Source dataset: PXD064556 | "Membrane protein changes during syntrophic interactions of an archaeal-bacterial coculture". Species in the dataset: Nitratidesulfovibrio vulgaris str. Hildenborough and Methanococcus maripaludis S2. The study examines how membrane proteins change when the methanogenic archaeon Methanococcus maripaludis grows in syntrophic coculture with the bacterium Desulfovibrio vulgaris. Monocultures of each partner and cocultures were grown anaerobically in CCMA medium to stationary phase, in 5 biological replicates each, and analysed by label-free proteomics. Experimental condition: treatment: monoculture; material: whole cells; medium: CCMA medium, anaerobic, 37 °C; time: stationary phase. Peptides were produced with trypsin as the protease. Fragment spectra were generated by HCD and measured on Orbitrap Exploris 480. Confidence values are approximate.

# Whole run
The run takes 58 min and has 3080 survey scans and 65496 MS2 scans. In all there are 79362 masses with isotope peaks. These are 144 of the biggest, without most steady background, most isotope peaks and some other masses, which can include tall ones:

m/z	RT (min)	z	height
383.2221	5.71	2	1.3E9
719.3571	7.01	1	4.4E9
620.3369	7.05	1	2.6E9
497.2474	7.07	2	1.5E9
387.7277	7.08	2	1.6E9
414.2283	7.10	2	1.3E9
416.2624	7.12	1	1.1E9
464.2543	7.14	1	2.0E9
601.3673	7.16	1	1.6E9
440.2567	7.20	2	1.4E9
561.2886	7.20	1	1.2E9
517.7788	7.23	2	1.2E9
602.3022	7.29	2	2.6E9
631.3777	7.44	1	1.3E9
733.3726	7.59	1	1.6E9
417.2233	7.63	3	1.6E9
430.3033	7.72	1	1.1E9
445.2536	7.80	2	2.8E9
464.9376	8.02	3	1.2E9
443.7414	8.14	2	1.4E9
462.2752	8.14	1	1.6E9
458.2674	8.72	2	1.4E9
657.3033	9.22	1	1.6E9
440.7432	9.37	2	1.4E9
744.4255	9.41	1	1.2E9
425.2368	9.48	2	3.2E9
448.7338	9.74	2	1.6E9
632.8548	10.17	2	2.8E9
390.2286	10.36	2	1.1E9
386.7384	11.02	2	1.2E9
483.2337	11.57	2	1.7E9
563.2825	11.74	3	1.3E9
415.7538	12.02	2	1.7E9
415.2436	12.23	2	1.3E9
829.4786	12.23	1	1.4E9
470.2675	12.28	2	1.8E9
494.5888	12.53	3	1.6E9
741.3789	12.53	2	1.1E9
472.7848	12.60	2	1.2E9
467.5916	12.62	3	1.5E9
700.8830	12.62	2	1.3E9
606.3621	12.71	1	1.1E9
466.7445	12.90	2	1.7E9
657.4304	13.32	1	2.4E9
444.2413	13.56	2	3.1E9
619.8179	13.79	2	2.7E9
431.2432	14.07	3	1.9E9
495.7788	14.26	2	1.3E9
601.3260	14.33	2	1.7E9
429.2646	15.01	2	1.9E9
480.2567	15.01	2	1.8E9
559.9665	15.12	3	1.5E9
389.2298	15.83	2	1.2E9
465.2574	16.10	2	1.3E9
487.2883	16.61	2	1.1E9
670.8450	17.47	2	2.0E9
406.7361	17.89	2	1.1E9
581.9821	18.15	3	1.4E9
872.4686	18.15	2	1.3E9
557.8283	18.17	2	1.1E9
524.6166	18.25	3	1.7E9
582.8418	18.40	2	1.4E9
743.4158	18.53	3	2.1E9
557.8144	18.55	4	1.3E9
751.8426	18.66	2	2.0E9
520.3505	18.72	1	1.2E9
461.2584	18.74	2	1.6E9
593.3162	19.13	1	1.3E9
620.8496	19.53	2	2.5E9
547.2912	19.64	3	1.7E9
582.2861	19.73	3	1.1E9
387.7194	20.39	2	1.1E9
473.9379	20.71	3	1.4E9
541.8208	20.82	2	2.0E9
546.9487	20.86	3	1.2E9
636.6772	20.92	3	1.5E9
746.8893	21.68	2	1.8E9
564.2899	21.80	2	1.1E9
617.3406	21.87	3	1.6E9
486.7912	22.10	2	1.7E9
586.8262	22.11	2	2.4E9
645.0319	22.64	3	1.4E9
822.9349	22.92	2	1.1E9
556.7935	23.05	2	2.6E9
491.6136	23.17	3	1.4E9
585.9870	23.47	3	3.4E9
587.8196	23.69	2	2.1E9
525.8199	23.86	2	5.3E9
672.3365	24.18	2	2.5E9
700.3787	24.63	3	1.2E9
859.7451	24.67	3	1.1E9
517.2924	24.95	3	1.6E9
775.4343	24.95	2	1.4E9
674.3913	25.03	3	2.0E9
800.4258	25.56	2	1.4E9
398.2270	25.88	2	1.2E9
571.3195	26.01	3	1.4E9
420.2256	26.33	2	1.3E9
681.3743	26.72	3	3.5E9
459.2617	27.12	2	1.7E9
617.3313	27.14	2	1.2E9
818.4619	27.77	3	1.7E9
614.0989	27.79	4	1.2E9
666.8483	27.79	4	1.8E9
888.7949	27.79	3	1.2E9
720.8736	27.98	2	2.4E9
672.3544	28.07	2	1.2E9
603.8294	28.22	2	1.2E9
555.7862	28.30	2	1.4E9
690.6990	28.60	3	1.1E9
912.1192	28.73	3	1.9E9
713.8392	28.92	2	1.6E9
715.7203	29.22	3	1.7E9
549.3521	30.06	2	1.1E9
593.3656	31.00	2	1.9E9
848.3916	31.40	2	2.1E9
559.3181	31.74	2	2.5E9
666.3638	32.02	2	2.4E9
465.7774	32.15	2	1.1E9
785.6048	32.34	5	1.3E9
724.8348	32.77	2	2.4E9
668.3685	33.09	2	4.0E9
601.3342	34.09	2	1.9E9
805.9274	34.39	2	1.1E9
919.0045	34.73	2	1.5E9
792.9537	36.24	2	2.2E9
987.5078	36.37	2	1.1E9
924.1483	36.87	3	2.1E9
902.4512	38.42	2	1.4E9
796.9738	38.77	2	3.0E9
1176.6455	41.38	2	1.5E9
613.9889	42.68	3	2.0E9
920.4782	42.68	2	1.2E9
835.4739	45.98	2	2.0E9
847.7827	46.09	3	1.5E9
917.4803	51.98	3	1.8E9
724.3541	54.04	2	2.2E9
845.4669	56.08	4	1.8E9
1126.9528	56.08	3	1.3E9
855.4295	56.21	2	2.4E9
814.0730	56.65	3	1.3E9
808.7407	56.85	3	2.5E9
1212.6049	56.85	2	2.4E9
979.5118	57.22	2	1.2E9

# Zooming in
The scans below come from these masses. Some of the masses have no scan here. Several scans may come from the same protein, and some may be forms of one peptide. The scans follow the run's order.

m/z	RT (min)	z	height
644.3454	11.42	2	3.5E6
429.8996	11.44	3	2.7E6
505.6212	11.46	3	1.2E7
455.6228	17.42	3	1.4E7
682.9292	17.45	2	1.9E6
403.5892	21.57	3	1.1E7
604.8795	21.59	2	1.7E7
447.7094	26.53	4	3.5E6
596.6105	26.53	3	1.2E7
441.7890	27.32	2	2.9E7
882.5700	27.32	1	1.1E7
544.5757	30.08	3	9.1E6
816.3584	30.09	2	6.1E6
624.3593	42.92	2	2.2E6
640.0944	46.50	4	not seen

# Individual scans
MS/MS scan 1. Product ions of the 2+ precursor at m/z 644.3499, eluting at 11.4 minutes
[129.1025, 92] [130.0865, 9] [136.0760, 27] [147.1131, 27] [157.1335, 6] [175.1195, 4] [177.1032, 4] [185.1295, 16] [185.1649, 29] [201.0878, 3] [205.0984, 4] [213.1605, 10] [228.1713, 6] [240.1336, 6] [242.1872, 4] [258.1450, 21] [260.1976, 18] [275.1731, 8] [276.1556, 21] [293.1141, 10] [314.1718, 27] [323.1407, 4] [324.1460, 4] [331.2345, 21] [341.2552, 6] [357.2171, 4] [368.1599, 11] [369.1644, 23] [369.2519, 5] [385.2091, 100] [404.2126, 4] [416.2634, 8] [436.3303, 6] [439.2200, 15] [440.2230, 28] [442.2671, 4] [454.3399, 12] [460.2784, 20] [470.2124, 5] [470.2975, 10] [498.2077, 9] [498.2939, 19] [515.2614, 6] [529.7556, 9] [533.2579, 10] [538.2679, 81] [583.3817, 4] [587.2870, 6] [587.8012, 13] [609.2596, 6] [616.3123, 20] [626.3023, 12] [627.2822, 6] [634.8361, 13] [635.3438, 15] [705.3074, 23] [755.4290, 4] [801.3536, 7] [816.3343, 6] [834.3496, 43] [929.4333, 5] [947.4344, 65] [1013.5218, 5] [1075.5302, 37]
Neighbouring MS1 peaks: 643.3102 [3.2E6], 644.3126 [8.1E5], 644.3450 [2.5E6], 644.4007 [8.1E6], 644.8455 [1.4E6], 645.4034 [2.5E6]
Annotated peaks: 129.1025 (y1-H2O), 130.0865 (y1-NH3), 147.1131 (y1), 185.1649 (a2), 213.1605 (b2), 228.1713 (VK internal), 242.1872 (KL internal), 258.1450 (y2-NH3), 275.1731 (y2), 341.2552 (b3), 404.2126 (y3), 436.3303 (b4-H2O), 454.3399 (b4), 470.2975 (VKLE internal), 529.7556 (y9-NH3(2+)), 533.2579 (y4), 538.2679 (y9(2+)), 583.3817 (b5), 587.8012 (y10(2+)), 635.3438 (precursor-H2O(2+)), 705.3074 (y6), 755.4290 (b7), 816.3343 (y7-H2O), 834.3496 (y7), 947.4344 (y8), 1013.5218 (b9), 1075.5302 (y9)
Best match: LVKLEGDEEQK [probable]
From: Phosphoesterase, RecJ-like:RNA binding S1:OB-fold nucleic acid binding domain Related protein (MMP1314, Q6LXN5)

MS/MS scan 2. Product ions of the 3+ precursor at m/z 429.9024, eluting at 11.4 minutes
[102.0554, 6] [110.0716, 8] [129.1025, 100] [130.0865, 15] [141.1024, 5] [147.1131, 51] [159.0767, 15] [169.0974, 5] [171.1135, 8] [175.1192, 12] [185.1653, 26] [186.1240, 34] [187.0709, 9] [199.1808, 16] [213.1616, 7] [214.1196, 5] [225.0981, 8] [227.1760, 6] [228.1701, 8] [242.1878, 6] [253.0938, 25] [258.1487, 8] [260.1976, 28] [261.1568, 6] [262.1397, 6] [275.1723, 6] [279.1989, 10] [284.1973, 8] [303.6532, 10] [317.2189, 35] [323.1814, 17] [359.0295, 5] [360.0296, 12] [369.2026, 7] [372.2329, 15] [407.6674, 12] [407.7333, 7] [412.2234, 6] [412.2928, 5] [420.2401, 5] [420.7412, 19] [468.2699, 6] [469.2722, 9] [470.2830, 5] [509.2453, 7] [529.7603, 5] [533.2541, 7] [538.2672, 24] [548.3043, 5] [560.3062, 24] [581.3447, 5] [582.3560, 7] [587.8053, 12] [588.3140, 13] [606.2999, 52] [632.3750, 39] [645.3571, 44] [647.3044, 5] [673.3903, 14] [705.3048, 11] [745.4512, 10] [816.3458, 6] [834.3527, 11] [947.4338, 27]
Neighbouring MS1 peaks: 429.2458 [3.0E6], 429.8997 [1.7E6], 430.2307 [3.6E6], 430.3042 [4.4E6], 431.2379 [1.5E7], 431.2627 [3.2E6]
Same neutral mass as scan 1, in a different charge state and at about the same time. Recurring here: that scan's y1, y2, y4, y6, y7, y8, y9(2+) and y10(2+).
Annotated peaks: 102.0554 (imm E), 129.1025 (y1-H2O), 130.0865 (y1-NH3), 147.1131 (y1), 185.1653 (a2), 213.1616 (b2), 258.1487 (y2-NH3), 275.1723 (y2), 529.7603 (y9-NH3(2+)), 533.2541 (y4), 538.2672 (y9(2+)), 587.8053 (y10(2+)), 705.3048 (y6), 816.3458 (y7-H2O), 834.3527 (y7), 947.4338 (y8)
Best match: LVKLEGDEEQK [probable]
From: Phosphoesterase, RecJ-like:RNA binding S1:OB-fold nucleic acid binding domain Related protein (MMP1314, Q6LXN5)

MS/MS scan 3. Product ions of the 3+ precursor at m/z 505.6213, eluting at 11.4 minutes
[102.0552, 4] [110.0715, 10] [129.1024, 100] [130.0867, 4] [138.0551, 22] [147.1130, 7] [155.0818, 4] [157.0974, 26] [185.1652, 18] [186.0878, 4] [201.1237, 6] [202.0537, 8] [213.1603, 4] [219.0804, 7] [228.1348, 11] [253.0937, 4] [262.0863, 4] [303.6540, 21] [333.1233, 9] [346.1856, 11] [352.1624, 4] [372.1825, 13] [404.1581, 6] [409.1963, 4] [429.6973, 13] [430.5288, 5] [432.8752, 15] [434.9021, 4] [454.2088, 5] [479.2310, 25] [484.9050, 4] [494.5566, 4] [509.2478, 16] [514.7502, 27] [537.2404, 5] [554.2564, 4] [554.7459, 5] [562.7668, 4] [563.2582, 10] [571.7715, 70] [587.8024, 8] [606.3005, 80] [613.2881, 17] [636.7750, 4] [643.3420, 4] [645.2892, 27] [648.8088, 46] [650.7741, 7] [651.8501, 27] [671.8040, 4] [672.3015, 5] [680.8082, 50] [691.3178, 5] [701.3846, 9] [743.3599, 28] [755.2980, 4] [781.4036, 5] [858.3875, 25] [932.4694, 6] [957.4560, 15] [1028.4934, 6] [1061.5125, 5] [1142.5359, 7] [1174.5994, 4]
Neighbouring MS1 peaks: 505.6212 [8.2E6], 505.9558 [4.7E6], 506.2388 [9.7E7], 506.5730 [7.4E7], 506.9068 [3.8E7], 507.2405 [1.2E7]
Against scan 2, the neutral mass is about 227.16 Da heavier. The peaks in common include scan 2's b2 and y1. Shifted by that mass, divided by the ion's charge: that scan's y6 to 932.4694 (y8 here), y7 to 1061.5125 (y9 here), y8 to 1174.5994 (y10 here), y9(2+) to 651.8501 (y11(2+) here), y10(2+) to 701.3846 (y12(2+) here).
Annotated peaks: 102.0552 (imm E), 129.1024 (y1-H2O), 130.0867 (y1-NH3), 147.1130 (y1), 185.1652 (a2), 213.1603 (b2), 434.9021 (y11(3+)), 587.8024 (y10(2+)), 643.3420 (y11-NH3(2+)), 651.8501 (y11(2+)), 701.3846 (y12(2+)), 932.4694 (y8), 1061.5125 (y9), 1174.5994 (y10)
Best match: LVKLEGDEEQKVK [probable]
From: Phosphoesterase, RecJ-like:RNA binding S1:OB-fold nucleic acid binding domain Related protein (MMP1314, Q6LXN5)
Apparently also in the isolation window: GVAM[Oxidation]NAVDHPYGGGR (3+), giving 157.0974 (b2), 228.1348 (b3), 346.1856 (y4), 509.2478 (y5), 606.3005 (y6), 743.3599 (y7), 858.3875 (y8), 957.4560 (y9), 1028.4934 (y10), 1142.5359 (y11)

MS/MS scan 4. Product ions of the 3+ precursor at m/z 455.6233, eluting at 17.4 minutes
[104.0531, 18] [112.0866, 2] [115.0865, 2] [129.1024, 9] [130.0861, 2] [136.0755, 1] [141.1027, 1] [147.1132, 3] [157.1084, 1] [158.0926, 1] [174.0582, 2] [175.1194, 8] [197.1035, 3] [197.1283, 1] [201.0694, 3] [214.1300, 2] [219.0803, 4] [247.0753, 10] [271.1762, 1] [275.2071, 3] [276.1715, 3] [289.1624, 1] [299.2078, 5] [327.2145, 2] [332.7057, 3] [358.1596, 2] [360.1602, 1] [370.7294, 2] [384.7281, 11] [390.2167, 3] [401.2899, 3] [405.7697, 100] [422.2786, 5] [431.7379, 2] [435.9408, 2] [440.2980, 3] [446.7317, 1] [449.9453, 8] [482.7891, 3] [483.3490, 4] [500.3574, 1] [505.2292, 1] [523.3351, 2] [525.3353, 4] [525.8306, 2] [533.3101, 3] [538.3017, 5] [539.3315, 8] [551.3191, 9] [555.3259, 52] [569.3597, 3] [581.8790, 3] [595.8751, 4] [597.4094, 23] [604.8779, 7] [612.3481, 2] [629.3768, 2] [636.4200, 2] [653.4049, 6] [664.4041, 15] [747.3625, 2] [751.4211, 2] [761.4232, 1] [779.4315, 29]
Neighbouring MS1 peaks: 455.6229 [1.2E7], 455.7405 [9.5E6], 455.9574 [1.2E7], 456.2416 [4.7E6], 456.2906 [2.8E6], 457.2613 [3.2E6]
Annotated peaks: 112.0866 (imm R-NH3), 157.1084 (y1-H2O), 158.0926 (y1-NH3), 175.1194 (y1), 197.1283 (PV internal), 214.1300 (GR internal), 271.1762 (y2-NH3), 299.2078 (y5(2+)), 327.2145 (b3), 384.7281 (b7(2+)), 401.2899 (y3), 405.7697 (y7(2+)), 440.2980 (b4), 449.9453 (precursor-NH3(3+)), 482.7891 (b9(2+)), 500.3574 (y4), 538.3017 (b5-NH3), 539.3315 (b10(2+)), 555.3259 (b5), 569.3597 (y10(2+)), 595.8751 (b11(2+)), 597.4094 (y5), 604.8779 (y11(2+)), 612.3481 (b6), 751.4211 (b7-NH3)
Best match: RAVLDGRPVIIR [secure]
From: Phosphoesterase, RecJ-like:RNA binding S1:OB-fold nucleic acid binding domain Related protein (MMP1314, Q6LXN5)
Apparently also in the isolation window: MDIEFKK (2+), giving 147.1132 (y1), 247.0753 (b2), 275.2071 (y2), 360.1602 (b3), 422.2786 (y3), 551.3191 (y4), 664.4041 (y5), 779.4315 (y6)

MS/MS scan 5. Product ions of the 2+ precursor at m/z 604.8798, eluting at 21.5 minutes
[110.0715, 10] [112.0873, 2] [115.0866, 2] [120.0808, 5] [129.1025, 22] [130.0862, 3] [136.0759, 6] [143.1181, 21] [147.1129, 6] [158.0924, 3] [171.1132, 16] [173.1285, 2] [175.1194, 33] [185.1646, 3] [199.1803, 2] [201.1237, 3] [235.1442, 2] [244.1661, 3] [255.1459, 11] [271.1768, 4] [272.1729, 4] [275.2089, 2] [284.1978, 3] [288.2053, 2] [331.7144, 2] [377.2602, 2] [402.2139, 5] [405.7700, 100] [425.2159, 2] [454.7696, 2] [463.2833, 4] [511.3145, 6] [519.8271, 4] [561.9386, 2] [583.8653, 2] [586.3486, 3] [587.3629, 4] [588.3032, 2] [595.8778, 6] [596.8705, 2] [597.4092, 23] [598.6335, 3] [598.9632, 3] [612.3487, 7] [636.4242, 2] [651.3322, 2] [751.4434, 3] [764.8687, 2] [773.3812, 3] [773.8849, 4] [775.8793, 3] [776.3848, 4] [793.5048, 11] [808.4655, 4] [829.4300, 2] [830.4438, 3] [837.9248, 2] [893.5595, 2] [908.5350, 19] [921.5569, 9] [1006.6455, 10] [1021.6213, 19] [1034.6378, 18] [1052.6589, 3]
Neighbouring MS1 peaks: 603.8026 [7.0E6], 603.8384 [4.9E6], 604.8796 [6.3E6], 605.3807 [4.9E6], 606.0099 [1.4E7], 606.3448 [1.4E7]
Relative to scan 4, the neutral mass is about 156.10 Da lighter. Recurring here: that scan's y1, y5 and y7(2+). Shifted by that mass: that scan's b3 to 171.1132 (b2 here), b4 to 284.1978 (b3 here).
Annotated peaks: 112.0873 (imm R-NH3), 143.1181 (a2), 158.0924 (y1-NH3), 171.1132 (b2), 175.1194 (y1), 271.1768 (y2-NH3), 284.1978 (b3), 288.2053 (y2), 377.2602 (y6(2+)), 405.7700 (y7(2+)), 454.7696 (y8-NH3(2+)), 463.2833 (y8(2+)), 511.3145 (y9-NH3(2+)), 519.8271 (y9(2+)), 595.8778 (precursor-H2O(2+)), 597.4092 (y5), 612.3487 (b6), 793.5048 (y7-NH3), 808.4655 (b8), 893.5595 (a9), 908.5350 (y8-NH3), 921.5569 (b9), 1006.6455 (a10), 1021.6213 (y9-NH3), 1034.6378 (b10)
Best match: AVLDGRPVIIR [secure]
From: Phosphoesterase, RecJ-like:RNA binding S1:OB-fold nucleic acid binding domain Related protein (MMP1314, Q6LXN5)

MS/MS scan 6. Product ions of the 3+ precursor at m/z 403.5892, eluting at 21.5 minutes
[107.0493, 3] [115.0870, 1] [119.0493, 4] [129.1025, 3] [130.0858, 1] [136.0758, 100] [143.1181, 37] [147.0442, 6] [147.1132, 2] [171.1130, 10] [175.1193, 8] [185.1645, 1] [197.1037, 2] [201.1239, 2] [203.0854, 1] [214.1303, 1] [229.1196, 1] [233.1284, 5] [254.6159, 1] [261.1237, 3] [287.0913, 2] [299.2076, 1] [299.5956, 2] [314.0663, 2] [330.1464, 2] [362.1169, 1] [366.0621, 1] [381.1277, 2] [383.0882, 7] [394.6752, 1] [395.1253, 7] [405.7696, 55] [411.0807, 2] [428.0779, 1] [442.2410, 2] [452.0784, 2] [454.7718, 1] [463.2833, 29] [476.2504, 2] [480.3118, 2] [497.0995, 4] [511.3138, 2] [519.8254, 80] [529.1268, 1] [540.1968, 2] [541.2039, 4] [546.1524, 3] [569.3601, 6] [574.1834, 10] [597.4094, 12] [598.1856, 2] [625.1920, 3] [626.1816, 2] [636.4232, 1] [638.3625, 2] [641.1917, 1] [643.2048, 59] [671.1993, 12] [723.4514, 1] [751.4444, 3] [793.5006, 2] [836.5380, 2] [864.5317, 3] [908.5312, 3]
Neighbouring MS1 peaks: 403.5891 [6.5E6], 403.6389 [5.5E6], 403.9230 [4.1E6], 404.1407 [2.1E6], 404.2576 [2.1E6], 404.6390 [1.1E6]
The same neutral mass as scan 5, in a different charge state and at about the same time. Recurring here: scan 5's b2, y1, y5, y7(2+), y8(2+) and y9(2+).
Annotated peaks: 143.1181 (a2), 171.1130 (b2), 175.1193 (y1), 201.1239 (LD-CO internal), 214.1303 (GR internal), 229.1196 (LD internal), 299.2076 (y5(2+)), 405.7696 (y7(2+)), 442.2410 (LDGR internal), 454.7718 (y8-NH3(2+)), 463.2833 (y8(2+)), 511.3138 (y9-NH3(2+)), 519.8254 (y9(2+)), 569.3601 (y10(2+)), 597.4094 (y5), 793.5006 (y7-NH3), 908.5312 (y8-NH3)
Best match: AVLDGRPVIIR [secure]
From: Phosphoesterase, RecJ-like:RNA binding S1:OB-fold nucleic acid binding domain Related protein (MMP1314, Q6LXN5)

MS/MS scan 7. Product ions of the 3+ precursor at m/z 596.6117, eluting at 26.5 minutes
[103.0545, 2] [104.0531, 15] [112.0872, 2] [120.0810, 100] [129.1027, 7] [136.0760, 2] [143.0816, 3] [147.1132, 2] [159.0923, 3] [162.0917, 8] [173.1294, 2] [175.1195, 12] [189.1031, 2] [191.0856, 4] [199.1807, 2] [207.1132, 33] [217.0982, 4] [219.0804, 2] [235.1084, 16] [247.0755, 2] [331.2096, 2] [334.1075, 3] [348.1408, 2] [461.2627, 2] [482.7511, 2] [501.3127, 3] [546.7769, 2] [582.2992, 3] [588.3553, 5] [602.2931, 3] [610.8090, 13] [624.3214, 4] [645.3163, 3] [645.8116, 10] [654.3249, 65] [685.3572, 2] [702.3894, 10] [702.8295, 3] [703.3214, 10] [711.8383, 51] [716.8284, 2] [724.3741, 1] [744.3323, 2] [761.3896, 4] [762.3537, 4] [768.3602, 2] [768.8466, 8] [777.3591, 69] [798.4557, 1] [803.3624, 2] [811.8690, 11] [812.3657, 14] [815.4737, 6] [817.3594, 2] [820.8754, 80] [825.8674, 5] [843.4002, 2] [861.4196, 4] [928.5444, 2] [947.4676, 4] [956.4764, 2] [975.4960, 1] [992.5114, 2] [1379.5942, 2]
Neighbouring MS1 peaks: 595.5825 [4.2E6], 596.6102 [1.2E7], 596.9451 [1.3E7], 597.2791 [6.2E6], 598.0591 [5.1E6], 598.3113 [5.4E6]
Annotated peaks: 104.0531 (imm M), 112.0872 (imm R-NH3), 120.0810 (imm F), 136.0760 (imm Y), 159.0923 (imm W), 175.1195 (y1), 191.0856 (SM-CO internal), 207.1132 (a2), 217.0982 (b2-H2O), 219.0804 (SM internal), 235.1084 (b2), 247.0755 (MD internal), 334.1075 (SMD internal), 348.1408 (b3-H2O), 461.2627 (y3-NH3), 482.7511 (y6(2+)), 546.7769 (y7(2+)), 582.2992 (y8(2+)), 602.2931 (y9-NH3(2+)), 610.8090 (y9(2+)), 624.3214 (y4-NH3), 645.3163 (y10-H2O(2+)), 645.8116 (y10-NH3(2+)), 654.3249 (y10(2+)), 702.8295 (y11-H2O(2+)), 703.3214 (y11-NH3(2+)), 711.8383 (y11(2+)), 761.3896 (y5-NH3), 768.3602 (y12-H2O(2+)), 768.8466 (y12-NH3(2+)), 777.3591 (y12(2+)), 811.8690 (y13-H2O(2+)), 812.3657 (y13-NH3(2+)), 820.8754 (y13(2+)), 947.4676 (y6-NH3)
Best match: FSMDSGAQWHYFRR [secure]
From: Phosphoesterase, RecJ-like:RNA binding S1:OB-fold nucleic acid binding domain Related protein (MMP1314, Q6LXN5)
Apparently also in the isolation window: EFNKDQVLINSGIGVR (3+), giving 331.2096 (y3), 501.3127 (y5), 702.3894 (y7), 815.4737 (y8)

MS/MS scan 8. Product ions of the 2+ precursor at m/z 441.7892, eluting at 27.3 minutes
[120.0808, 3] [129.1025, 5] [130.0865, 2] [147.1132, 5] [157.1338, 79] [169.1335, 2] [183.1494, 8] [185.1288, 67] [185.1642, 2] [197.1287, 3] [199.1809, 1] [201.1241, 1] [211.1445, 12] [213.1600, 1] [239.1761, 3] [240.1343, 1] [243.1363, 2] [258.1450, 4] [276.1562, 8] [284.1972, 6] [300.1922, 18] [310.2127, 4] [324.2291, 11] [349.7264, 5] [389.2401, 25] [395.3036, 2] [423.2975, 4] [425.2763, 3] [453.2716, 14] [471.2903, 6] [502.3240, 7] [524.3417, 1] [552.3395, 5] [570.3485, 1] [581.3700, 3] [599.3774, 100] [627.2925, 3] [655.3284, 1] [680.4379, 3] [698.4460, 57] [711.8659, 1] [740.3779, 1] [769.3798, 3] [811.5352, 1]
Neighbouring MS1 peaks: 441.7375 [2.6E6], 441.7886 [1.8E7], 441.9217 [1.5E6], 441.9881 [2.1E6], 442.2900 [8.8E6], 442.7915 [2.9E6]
Annotated peaks: 129.1025 (y1-H2O), 130.0865 (y1-NH3), 147.1132 (y1), 157.1338 (a2), 169.1335 (VP-CO internal), 183.1494 (PI-CO internal), 185.1288 (b2), 185.1642 (IV-CO internal), 197.1287 (VP internal), 211.1445 (PI internal), 213.1600 (IV internal), 243.1363 (LE internal), 258.1450 (y2-H2O), 276.1562 (y2), 284.1972 (b3), 300.1922 (y5(2+)), 310.2127 (IVP internal), 324.2291 (PIL internal), 349.7264 (y6(2+)), 389.2401 (y3), 423.2975 (IVPI internal), 453.2716 (PILE internal), 502.3240 (y4), 581.3700 (y5-H2O), 599.3774 (y5), 680.4379 (y6-H2O), 698.4460 (y6), 811.5352 (y7)
Best match: AIVPILEK [secure]
From: Phosphoesterase, RecJ-like:RNA binding S1:OB-fold nucleic acid binding domain Related protein (MMP1314, Q6LXN5)

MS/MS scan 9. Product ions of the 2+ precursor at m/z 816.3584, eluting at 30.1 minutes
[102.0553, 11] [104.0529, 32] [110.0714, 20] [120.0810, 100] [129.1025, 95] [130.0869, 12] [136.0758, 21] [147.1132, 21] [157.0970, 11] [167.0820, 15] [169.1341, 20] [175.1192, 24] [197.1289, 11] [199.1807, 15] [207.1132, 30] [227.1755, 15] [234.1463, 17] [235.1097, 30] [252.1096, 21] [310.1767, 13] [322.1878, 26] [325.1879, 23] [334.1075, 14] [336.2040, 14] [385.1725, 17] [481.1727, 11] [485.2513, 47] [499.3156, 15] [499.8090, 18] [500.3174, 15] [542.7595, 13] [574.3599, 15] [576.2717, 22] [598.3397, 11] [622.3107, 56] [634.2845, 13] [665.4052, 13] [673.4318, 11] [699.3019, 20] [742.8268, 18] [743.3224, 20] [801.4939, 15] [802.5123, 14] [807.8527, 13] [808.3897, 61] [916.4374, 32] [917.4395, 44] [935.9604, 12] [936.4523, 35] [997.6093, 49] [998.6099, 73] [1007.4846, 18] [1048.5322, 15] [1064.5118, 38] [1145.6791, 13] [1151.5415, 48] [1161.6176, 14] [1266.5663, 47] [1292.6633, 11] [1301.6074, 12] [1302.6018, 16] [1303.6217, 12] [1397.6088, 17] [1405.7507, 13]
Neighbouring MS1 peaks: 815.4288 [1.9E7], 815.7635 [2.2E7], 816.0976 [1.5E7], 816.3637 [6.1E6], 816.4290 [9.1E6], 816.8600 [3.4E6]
Against scan 7, the neutral mass is about 156.11 Da lighter. The peaks in common include scan 7's b2 and y1. Shifted by that mass, divided by the ion's charge: scan 7's y10(2+) to 576.2717 (y9(2+) here), y12(2+) to 699.3019 (y11(2+) here), y13(2+) to 742.8268 (y12(2+) here).
Annotated peaks: 104.0529 (imm M), 110.0714 (imm H), 120.0810 (imm F), 136.0758 (imm Y), 175.1192 (y1), 207.1132 (a2), 235.1097 (b2), 322.1878 (y2), 334.1075 (SMD internal), 481.1727 (b4), 485.2513 (y3), 576.2717 (y9(2+)), 622.3107 (y4), 699.3019 (y11(2+)), 742.8268 (y12(2+)), 743.3224 (y12(2+) iso1), 807.8527 (precursor-NH3(2+)), 808.3897 (y5), 936.4523 (y6), 1007.4846 (y7), 1064.5118 (y8), 1151.5415 (y9), 1266.5663 (y10), 1397.6088 (y11)
Best match: FSMDSGAQWHYFR [secure]
From: Phosphoesterase, RecJ-like:RNA binding S1:OB-fold nucleic acid binding domain Related protein (MMP1314, Q6LXN5)
Apparently also in the isolation window: VVHYVM[Oxidation]GNPSAEFPVQVQLVSK (3+), giving 147.1132 (y1), 234.1463 (y2), 336.2040 (b3), 574.3599 (y5), 598.3397 (b5), 916.4374 (b8), 997.6093 (y9)

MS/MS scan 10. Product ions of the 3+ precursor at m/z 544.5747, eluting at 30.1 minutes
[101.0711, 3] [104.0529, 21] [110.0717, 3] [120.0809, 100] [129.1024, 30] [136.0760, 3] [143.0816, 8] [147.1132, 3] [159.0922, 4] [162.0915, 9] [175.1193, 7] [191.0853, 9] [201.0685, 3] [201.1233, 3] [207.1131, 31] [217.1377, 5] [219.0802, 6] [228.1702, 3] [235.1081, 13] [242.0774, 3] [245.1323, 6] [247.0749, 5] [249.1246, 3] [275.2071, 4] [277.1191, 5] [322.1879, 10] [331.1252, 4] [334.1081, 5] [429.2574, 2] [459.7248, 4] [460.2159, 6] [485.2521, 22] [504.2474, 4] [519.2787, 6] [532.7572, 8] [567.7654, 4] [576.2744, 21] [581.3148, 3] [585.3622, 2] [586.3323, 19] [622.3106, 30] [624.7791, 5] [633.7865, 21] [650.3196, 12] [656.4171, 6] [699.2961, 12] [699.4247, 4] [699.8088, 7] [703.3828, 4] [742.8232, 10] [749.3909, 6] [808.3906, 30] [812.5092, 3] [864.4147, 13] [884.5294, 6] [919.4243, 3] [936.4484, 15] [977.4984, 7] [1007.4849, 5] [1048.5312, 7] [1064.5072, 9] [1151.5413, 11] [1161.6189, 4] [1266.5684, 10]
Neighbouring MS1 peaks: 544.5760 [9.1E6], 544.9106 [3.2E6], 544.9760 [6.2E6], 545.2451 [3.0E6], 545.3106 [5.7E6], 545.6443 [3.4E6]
The same neutral mass as scan 9, in a different charge state and at about the same time. Recurring here: that scan's y5, y6, y7, y8, y9, y9(2+), y10 and y12(2+).
Annotated peaks: 101.0711 (imm Q), 104.0529 (imm M), 110.0717 (imm H), 120.0809 (imm F), 136.0760 (imm Y), 159.0922 (imm W), 175.1193 (y1), 191.0853 (SM-CO internal), 201.0685 (SM-H2O internal), 207.1131 (a2), 219.0802 (SM internal), 235.1081 (b2), 247.0749 (MD internal), 322.1879 (y2), 331.1252 (DSGA internal), 334.1081 (SMD internal), 460.2159 (y6-NH3(2+)), 485.2521 (y3), 504.2474 (y7(2+)), 532.7572 (y8(2+)), 567.7654 (y9-NH3(2+)), 576.2744 (y9(2+)), 622.3106 (y4), 624.7791 (y10-H2O(2+)), 633.7865 (y10(2+)), 742.8232 (y12(2+)), 808.3906 (y5), 919.4243 (y6-NH3), 936.4484 (y6), 1007.4849 (y7), 1064.5072 (y8), 1151.5413 (y9), 1266.5684 (y10)
Best match: FSMDSGAQWHYFR [secure]
From: Phosphoesterase, RecJ-like:RNA binding S1:OB-fold nucleic acid binding domain Related protein (MMP1314, Q6LXN5)
Apparently also in the isolation window: VKLMLALDVMDEKK (3+), giving 147.1132 (y1), 228.1702 (b2), 275.2071 (y2), 519.2787 (y4), 650.3196 (y5), 656.4171 (b6), 749.3909 (y6), 864.4147 (y7), 884.5294 (b8), 977.4984 (y8), 1048.5312 (y9), 1161.6189 (y10)

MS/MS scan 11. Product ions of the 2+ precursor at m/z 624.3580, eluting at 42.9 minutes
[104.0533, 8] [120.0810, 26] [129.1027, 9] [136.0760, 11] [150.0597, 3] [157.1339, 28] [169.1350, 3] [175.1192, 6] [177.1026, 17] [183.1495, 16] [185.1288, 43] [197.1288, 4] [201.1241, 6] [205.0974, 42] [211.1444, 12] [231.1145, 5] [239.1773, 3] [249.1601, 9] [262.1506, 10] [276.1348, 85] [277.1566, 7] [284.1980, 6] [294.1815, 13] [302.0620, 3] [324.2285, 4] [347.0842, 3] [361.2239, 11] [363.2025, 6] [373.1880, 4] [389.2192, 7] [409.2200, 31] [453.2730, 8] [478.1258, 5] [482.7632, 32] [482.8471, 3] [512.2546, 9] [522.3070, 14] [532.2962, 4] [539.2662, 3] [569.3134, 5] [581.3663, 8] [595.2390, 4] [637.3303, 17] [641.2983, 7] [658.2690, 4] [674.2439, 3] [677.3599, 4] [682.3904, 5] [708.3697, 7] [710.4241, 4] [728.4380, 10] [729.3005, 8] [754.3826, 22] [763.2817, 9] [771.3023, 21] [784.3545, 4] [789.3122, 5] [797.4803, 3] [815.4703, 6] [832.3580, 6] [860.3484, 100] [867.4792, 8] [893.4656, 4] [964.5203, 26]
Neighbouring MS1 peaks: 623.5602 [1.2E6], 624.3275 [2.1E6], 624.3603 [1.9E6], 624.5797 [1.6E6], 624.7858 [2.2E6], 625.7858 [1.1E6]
Against scan 8, the neutral mass is about 365.14 Da heavier. Recurring here: that scan's b2 and b3. Moved by the same mass, divided by the ion's charge: scan 8's y1 to 512.2546 (y4 here), y2 to 641.2983 (y5 here), y3 to 754.3826 (y6 here), y5 to 964.5203 (y8 here), y5(2+) to 482.7632 (y8(2+) here).
Annotated peaks: 104.0533 (imm M), 120.0810 (imm F), 150.0597 (y1), 157.1339 (a2), 185.1288 (b2), 284.1980 (b3), 324.2285 (PIL internal), 363.2025 (KFS internal), 453.2730 (PILE internal), 482.7632 (y8(2+)), 512.2546 (y4), 532.2962 (y9(2+)), 581.3663 (PILEK internal), 641.2983 (y5), 728.4380 (PILEKF internal), 754.3826 (y6), 964.5203 (y8)
Best match: AIVPILEKFSM [secure]
From: Phosphoesterase, RecJ-like:RNA binding S1:OB-fold nucleic acid binding domain Related protein (MMP1314, Q6LXN5)

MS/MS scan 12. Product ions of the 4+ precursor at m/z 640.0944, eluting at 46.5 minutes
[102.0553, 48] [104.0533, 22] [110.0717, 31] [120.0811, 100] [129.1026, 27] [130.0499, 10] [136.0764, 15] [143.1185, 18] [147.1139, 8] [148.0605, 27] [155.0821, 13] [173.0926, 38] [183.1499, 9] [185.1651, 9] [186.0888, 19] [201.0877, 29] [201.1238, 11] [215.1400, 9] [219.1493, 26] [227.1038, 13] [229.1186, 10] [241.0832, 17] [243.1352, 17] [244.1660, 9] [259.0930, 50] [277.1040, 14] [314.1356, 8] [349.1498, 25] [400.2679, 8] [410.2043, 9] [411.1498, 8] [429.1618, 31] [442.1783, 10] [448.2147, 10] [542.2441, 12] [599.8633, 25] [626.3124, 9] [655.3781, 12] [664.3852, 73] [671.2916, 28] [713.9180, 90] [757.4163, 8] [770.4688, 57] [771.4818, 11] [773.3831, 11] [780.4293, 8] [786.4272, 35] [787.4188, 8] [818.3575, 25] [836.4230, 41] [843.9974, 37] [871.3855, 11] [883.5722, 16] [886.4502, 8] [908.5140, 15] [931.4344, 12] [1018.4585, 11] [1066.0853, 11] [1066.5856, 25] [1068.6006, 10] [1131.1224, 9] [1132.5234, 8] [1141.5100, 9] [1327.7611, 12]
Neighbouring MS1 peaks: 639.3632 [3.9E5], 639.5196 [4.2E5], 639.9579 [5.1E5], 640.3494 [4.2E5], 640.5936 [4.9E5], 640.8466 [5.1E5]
Annotated peaks: 102.0553 (imm E), 120.0811 (imm F), 129.1026 (y1-H2O), 147.1139 (y1), 173.0926 (a2), 201.0877 (b2), 201.1238 (DI-CO internal), 215.1400 (IE-CO internal), 227.1038 (EP internal), 229.1186 (DI internal), 243.1352 (IE internal), 244.1660 (y2), 314.1356 (PES internal), 400.2679 (y3), 429.1618 (PESD internal), 542.2441 (PESDI internal), 599.8633 (y10(2+)), 655.3781 (y11-H2O(2+)), 664.3852 (y11(2+)), 671.2916 (PESDIE internal), 713.9180 (y12(2+)), 770.4688 (y13(2+)), 786.4272 (y20(3+)), 843.9974 (y14(2+)), 883.5722 (y7), 908.5140 (y15(2+)), 1066.0853 (y18(2+)), 1066.5856 (y18(2+) iso1), 1327.7611 (y11)
Best match: AEPESDIEFLVESDILEKLRPK [secure]
From: Phosphoesterase, RecJ-like:RNA binding S1:OB-fold nucleic acid binding domain Related protein (MMP1314, Q6LXN5)

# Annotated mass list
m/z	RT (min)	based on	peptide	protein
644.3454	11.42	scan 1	LVKLEGDEEQK	Phosphoesterase, RecJ-like:RNA binding S1:OB-fold nucleic acid binding domain Related protein (Q6LXN5)
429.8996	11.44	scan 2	LVKLEGDEEQK	Phosphoesterase, RecJ-like:RNA binding S1:OB-fold nucleic acid binding domain Related protein (Q6LXN5)
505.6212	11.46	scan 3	LVKLEGDEEQKVK	Phosphoesterase, RecJ-like:RNA binding S1:OB-fold nucleic acid binding domain Related protein (Q6LXN5)
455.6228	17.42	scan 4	RAVLDGRPVIIR	Phosphoesterase, RecJ-like:RNA binding S1:OB-fold nucleic acid binding domain Related protein (Q6LXN5)
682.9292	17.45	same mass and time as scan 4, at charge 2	RAVLDGRPVIIR	Phosphoesterase, RecJ-like:RNA binding S1:OB-fold nucleic acid binding domain Related protein (Q6LXN5)
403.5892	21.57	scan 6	AVLDGRPVIIR	Phosphoesterase, RecJ-like:RNA binding S1:OB-fold nucleic acid binding domain Related protein (Q6LXN5)
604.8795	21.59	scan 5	AVLDGRPVIIR	Phosphoesterase, RecJ-like:RNA binding S1:OB-fold nucleic acid binding domain Related protein (Q6LXN5)
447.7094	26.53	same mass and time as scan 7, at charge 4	FSMDSGAQWHYFRR	Phosphoesterase, RecJ-like:RNA binding S1:OB-fold nucleic acid binding domain Related protein (Q6LXN5)
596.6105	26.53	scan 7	FSMDSGAQWHYFRR	Phosphoesterase, RecJ-like:RNA binding S1:OB-fold nucleic acid binding domain Related protein (Q6LXN5)
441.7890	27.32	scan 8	AIVPILEK	Phosphoesterase, RecJ-like:RNA binding S1:OB-fold nucleic acid binding domain Related protein (Q6LXN5)
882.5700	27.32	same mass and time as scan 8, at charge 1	AIVPILEK	Phosphoesterase, RecJ-like:RNA binding S1:OB-fold nucleic acid binding domain Related protein (Q6LXN5)
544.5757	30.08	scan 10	FSMDSGAQWHYFR	Phosphoesterase, RecJ-like:RNA binding S1:OB-fold nucleic acid binding domain Related protein (Q6LXN5)
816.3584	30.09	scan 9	FSMDSGAQWHYFR	Phosphoesterase, RecJ-like:RNA binding S1:OB-fold nucleic acid binding domain Related protein (Q6LXN5)
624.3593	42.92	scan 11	AIVPILEKFSM	Phosphoesterase, RecJ-like:RNA binding S1:OB-fold nucleic acid binding domain Related protein (Q6LXN5)
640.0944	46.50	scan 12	AEPESDIEFLVESDILEKLRPK	Phosphoesterase, RecJ-like:RNA binding S1:OB-fold nucleic acid binding domain Related protein (Q6LXN5)

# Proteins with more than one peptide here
- Scans 1, 2, 3, 4, 5, 6, 7, 8, 9, 10, 11 and 12: 9 peptides of Phosphoesterase, RecJ-like:RNA binding S1:OB-fold nucleic acid binding domain Related protein (MMP1314, Q6LXN5). These scans cover residues 304-316, 327-348, 358-369 and 386-407 of its 761 residues.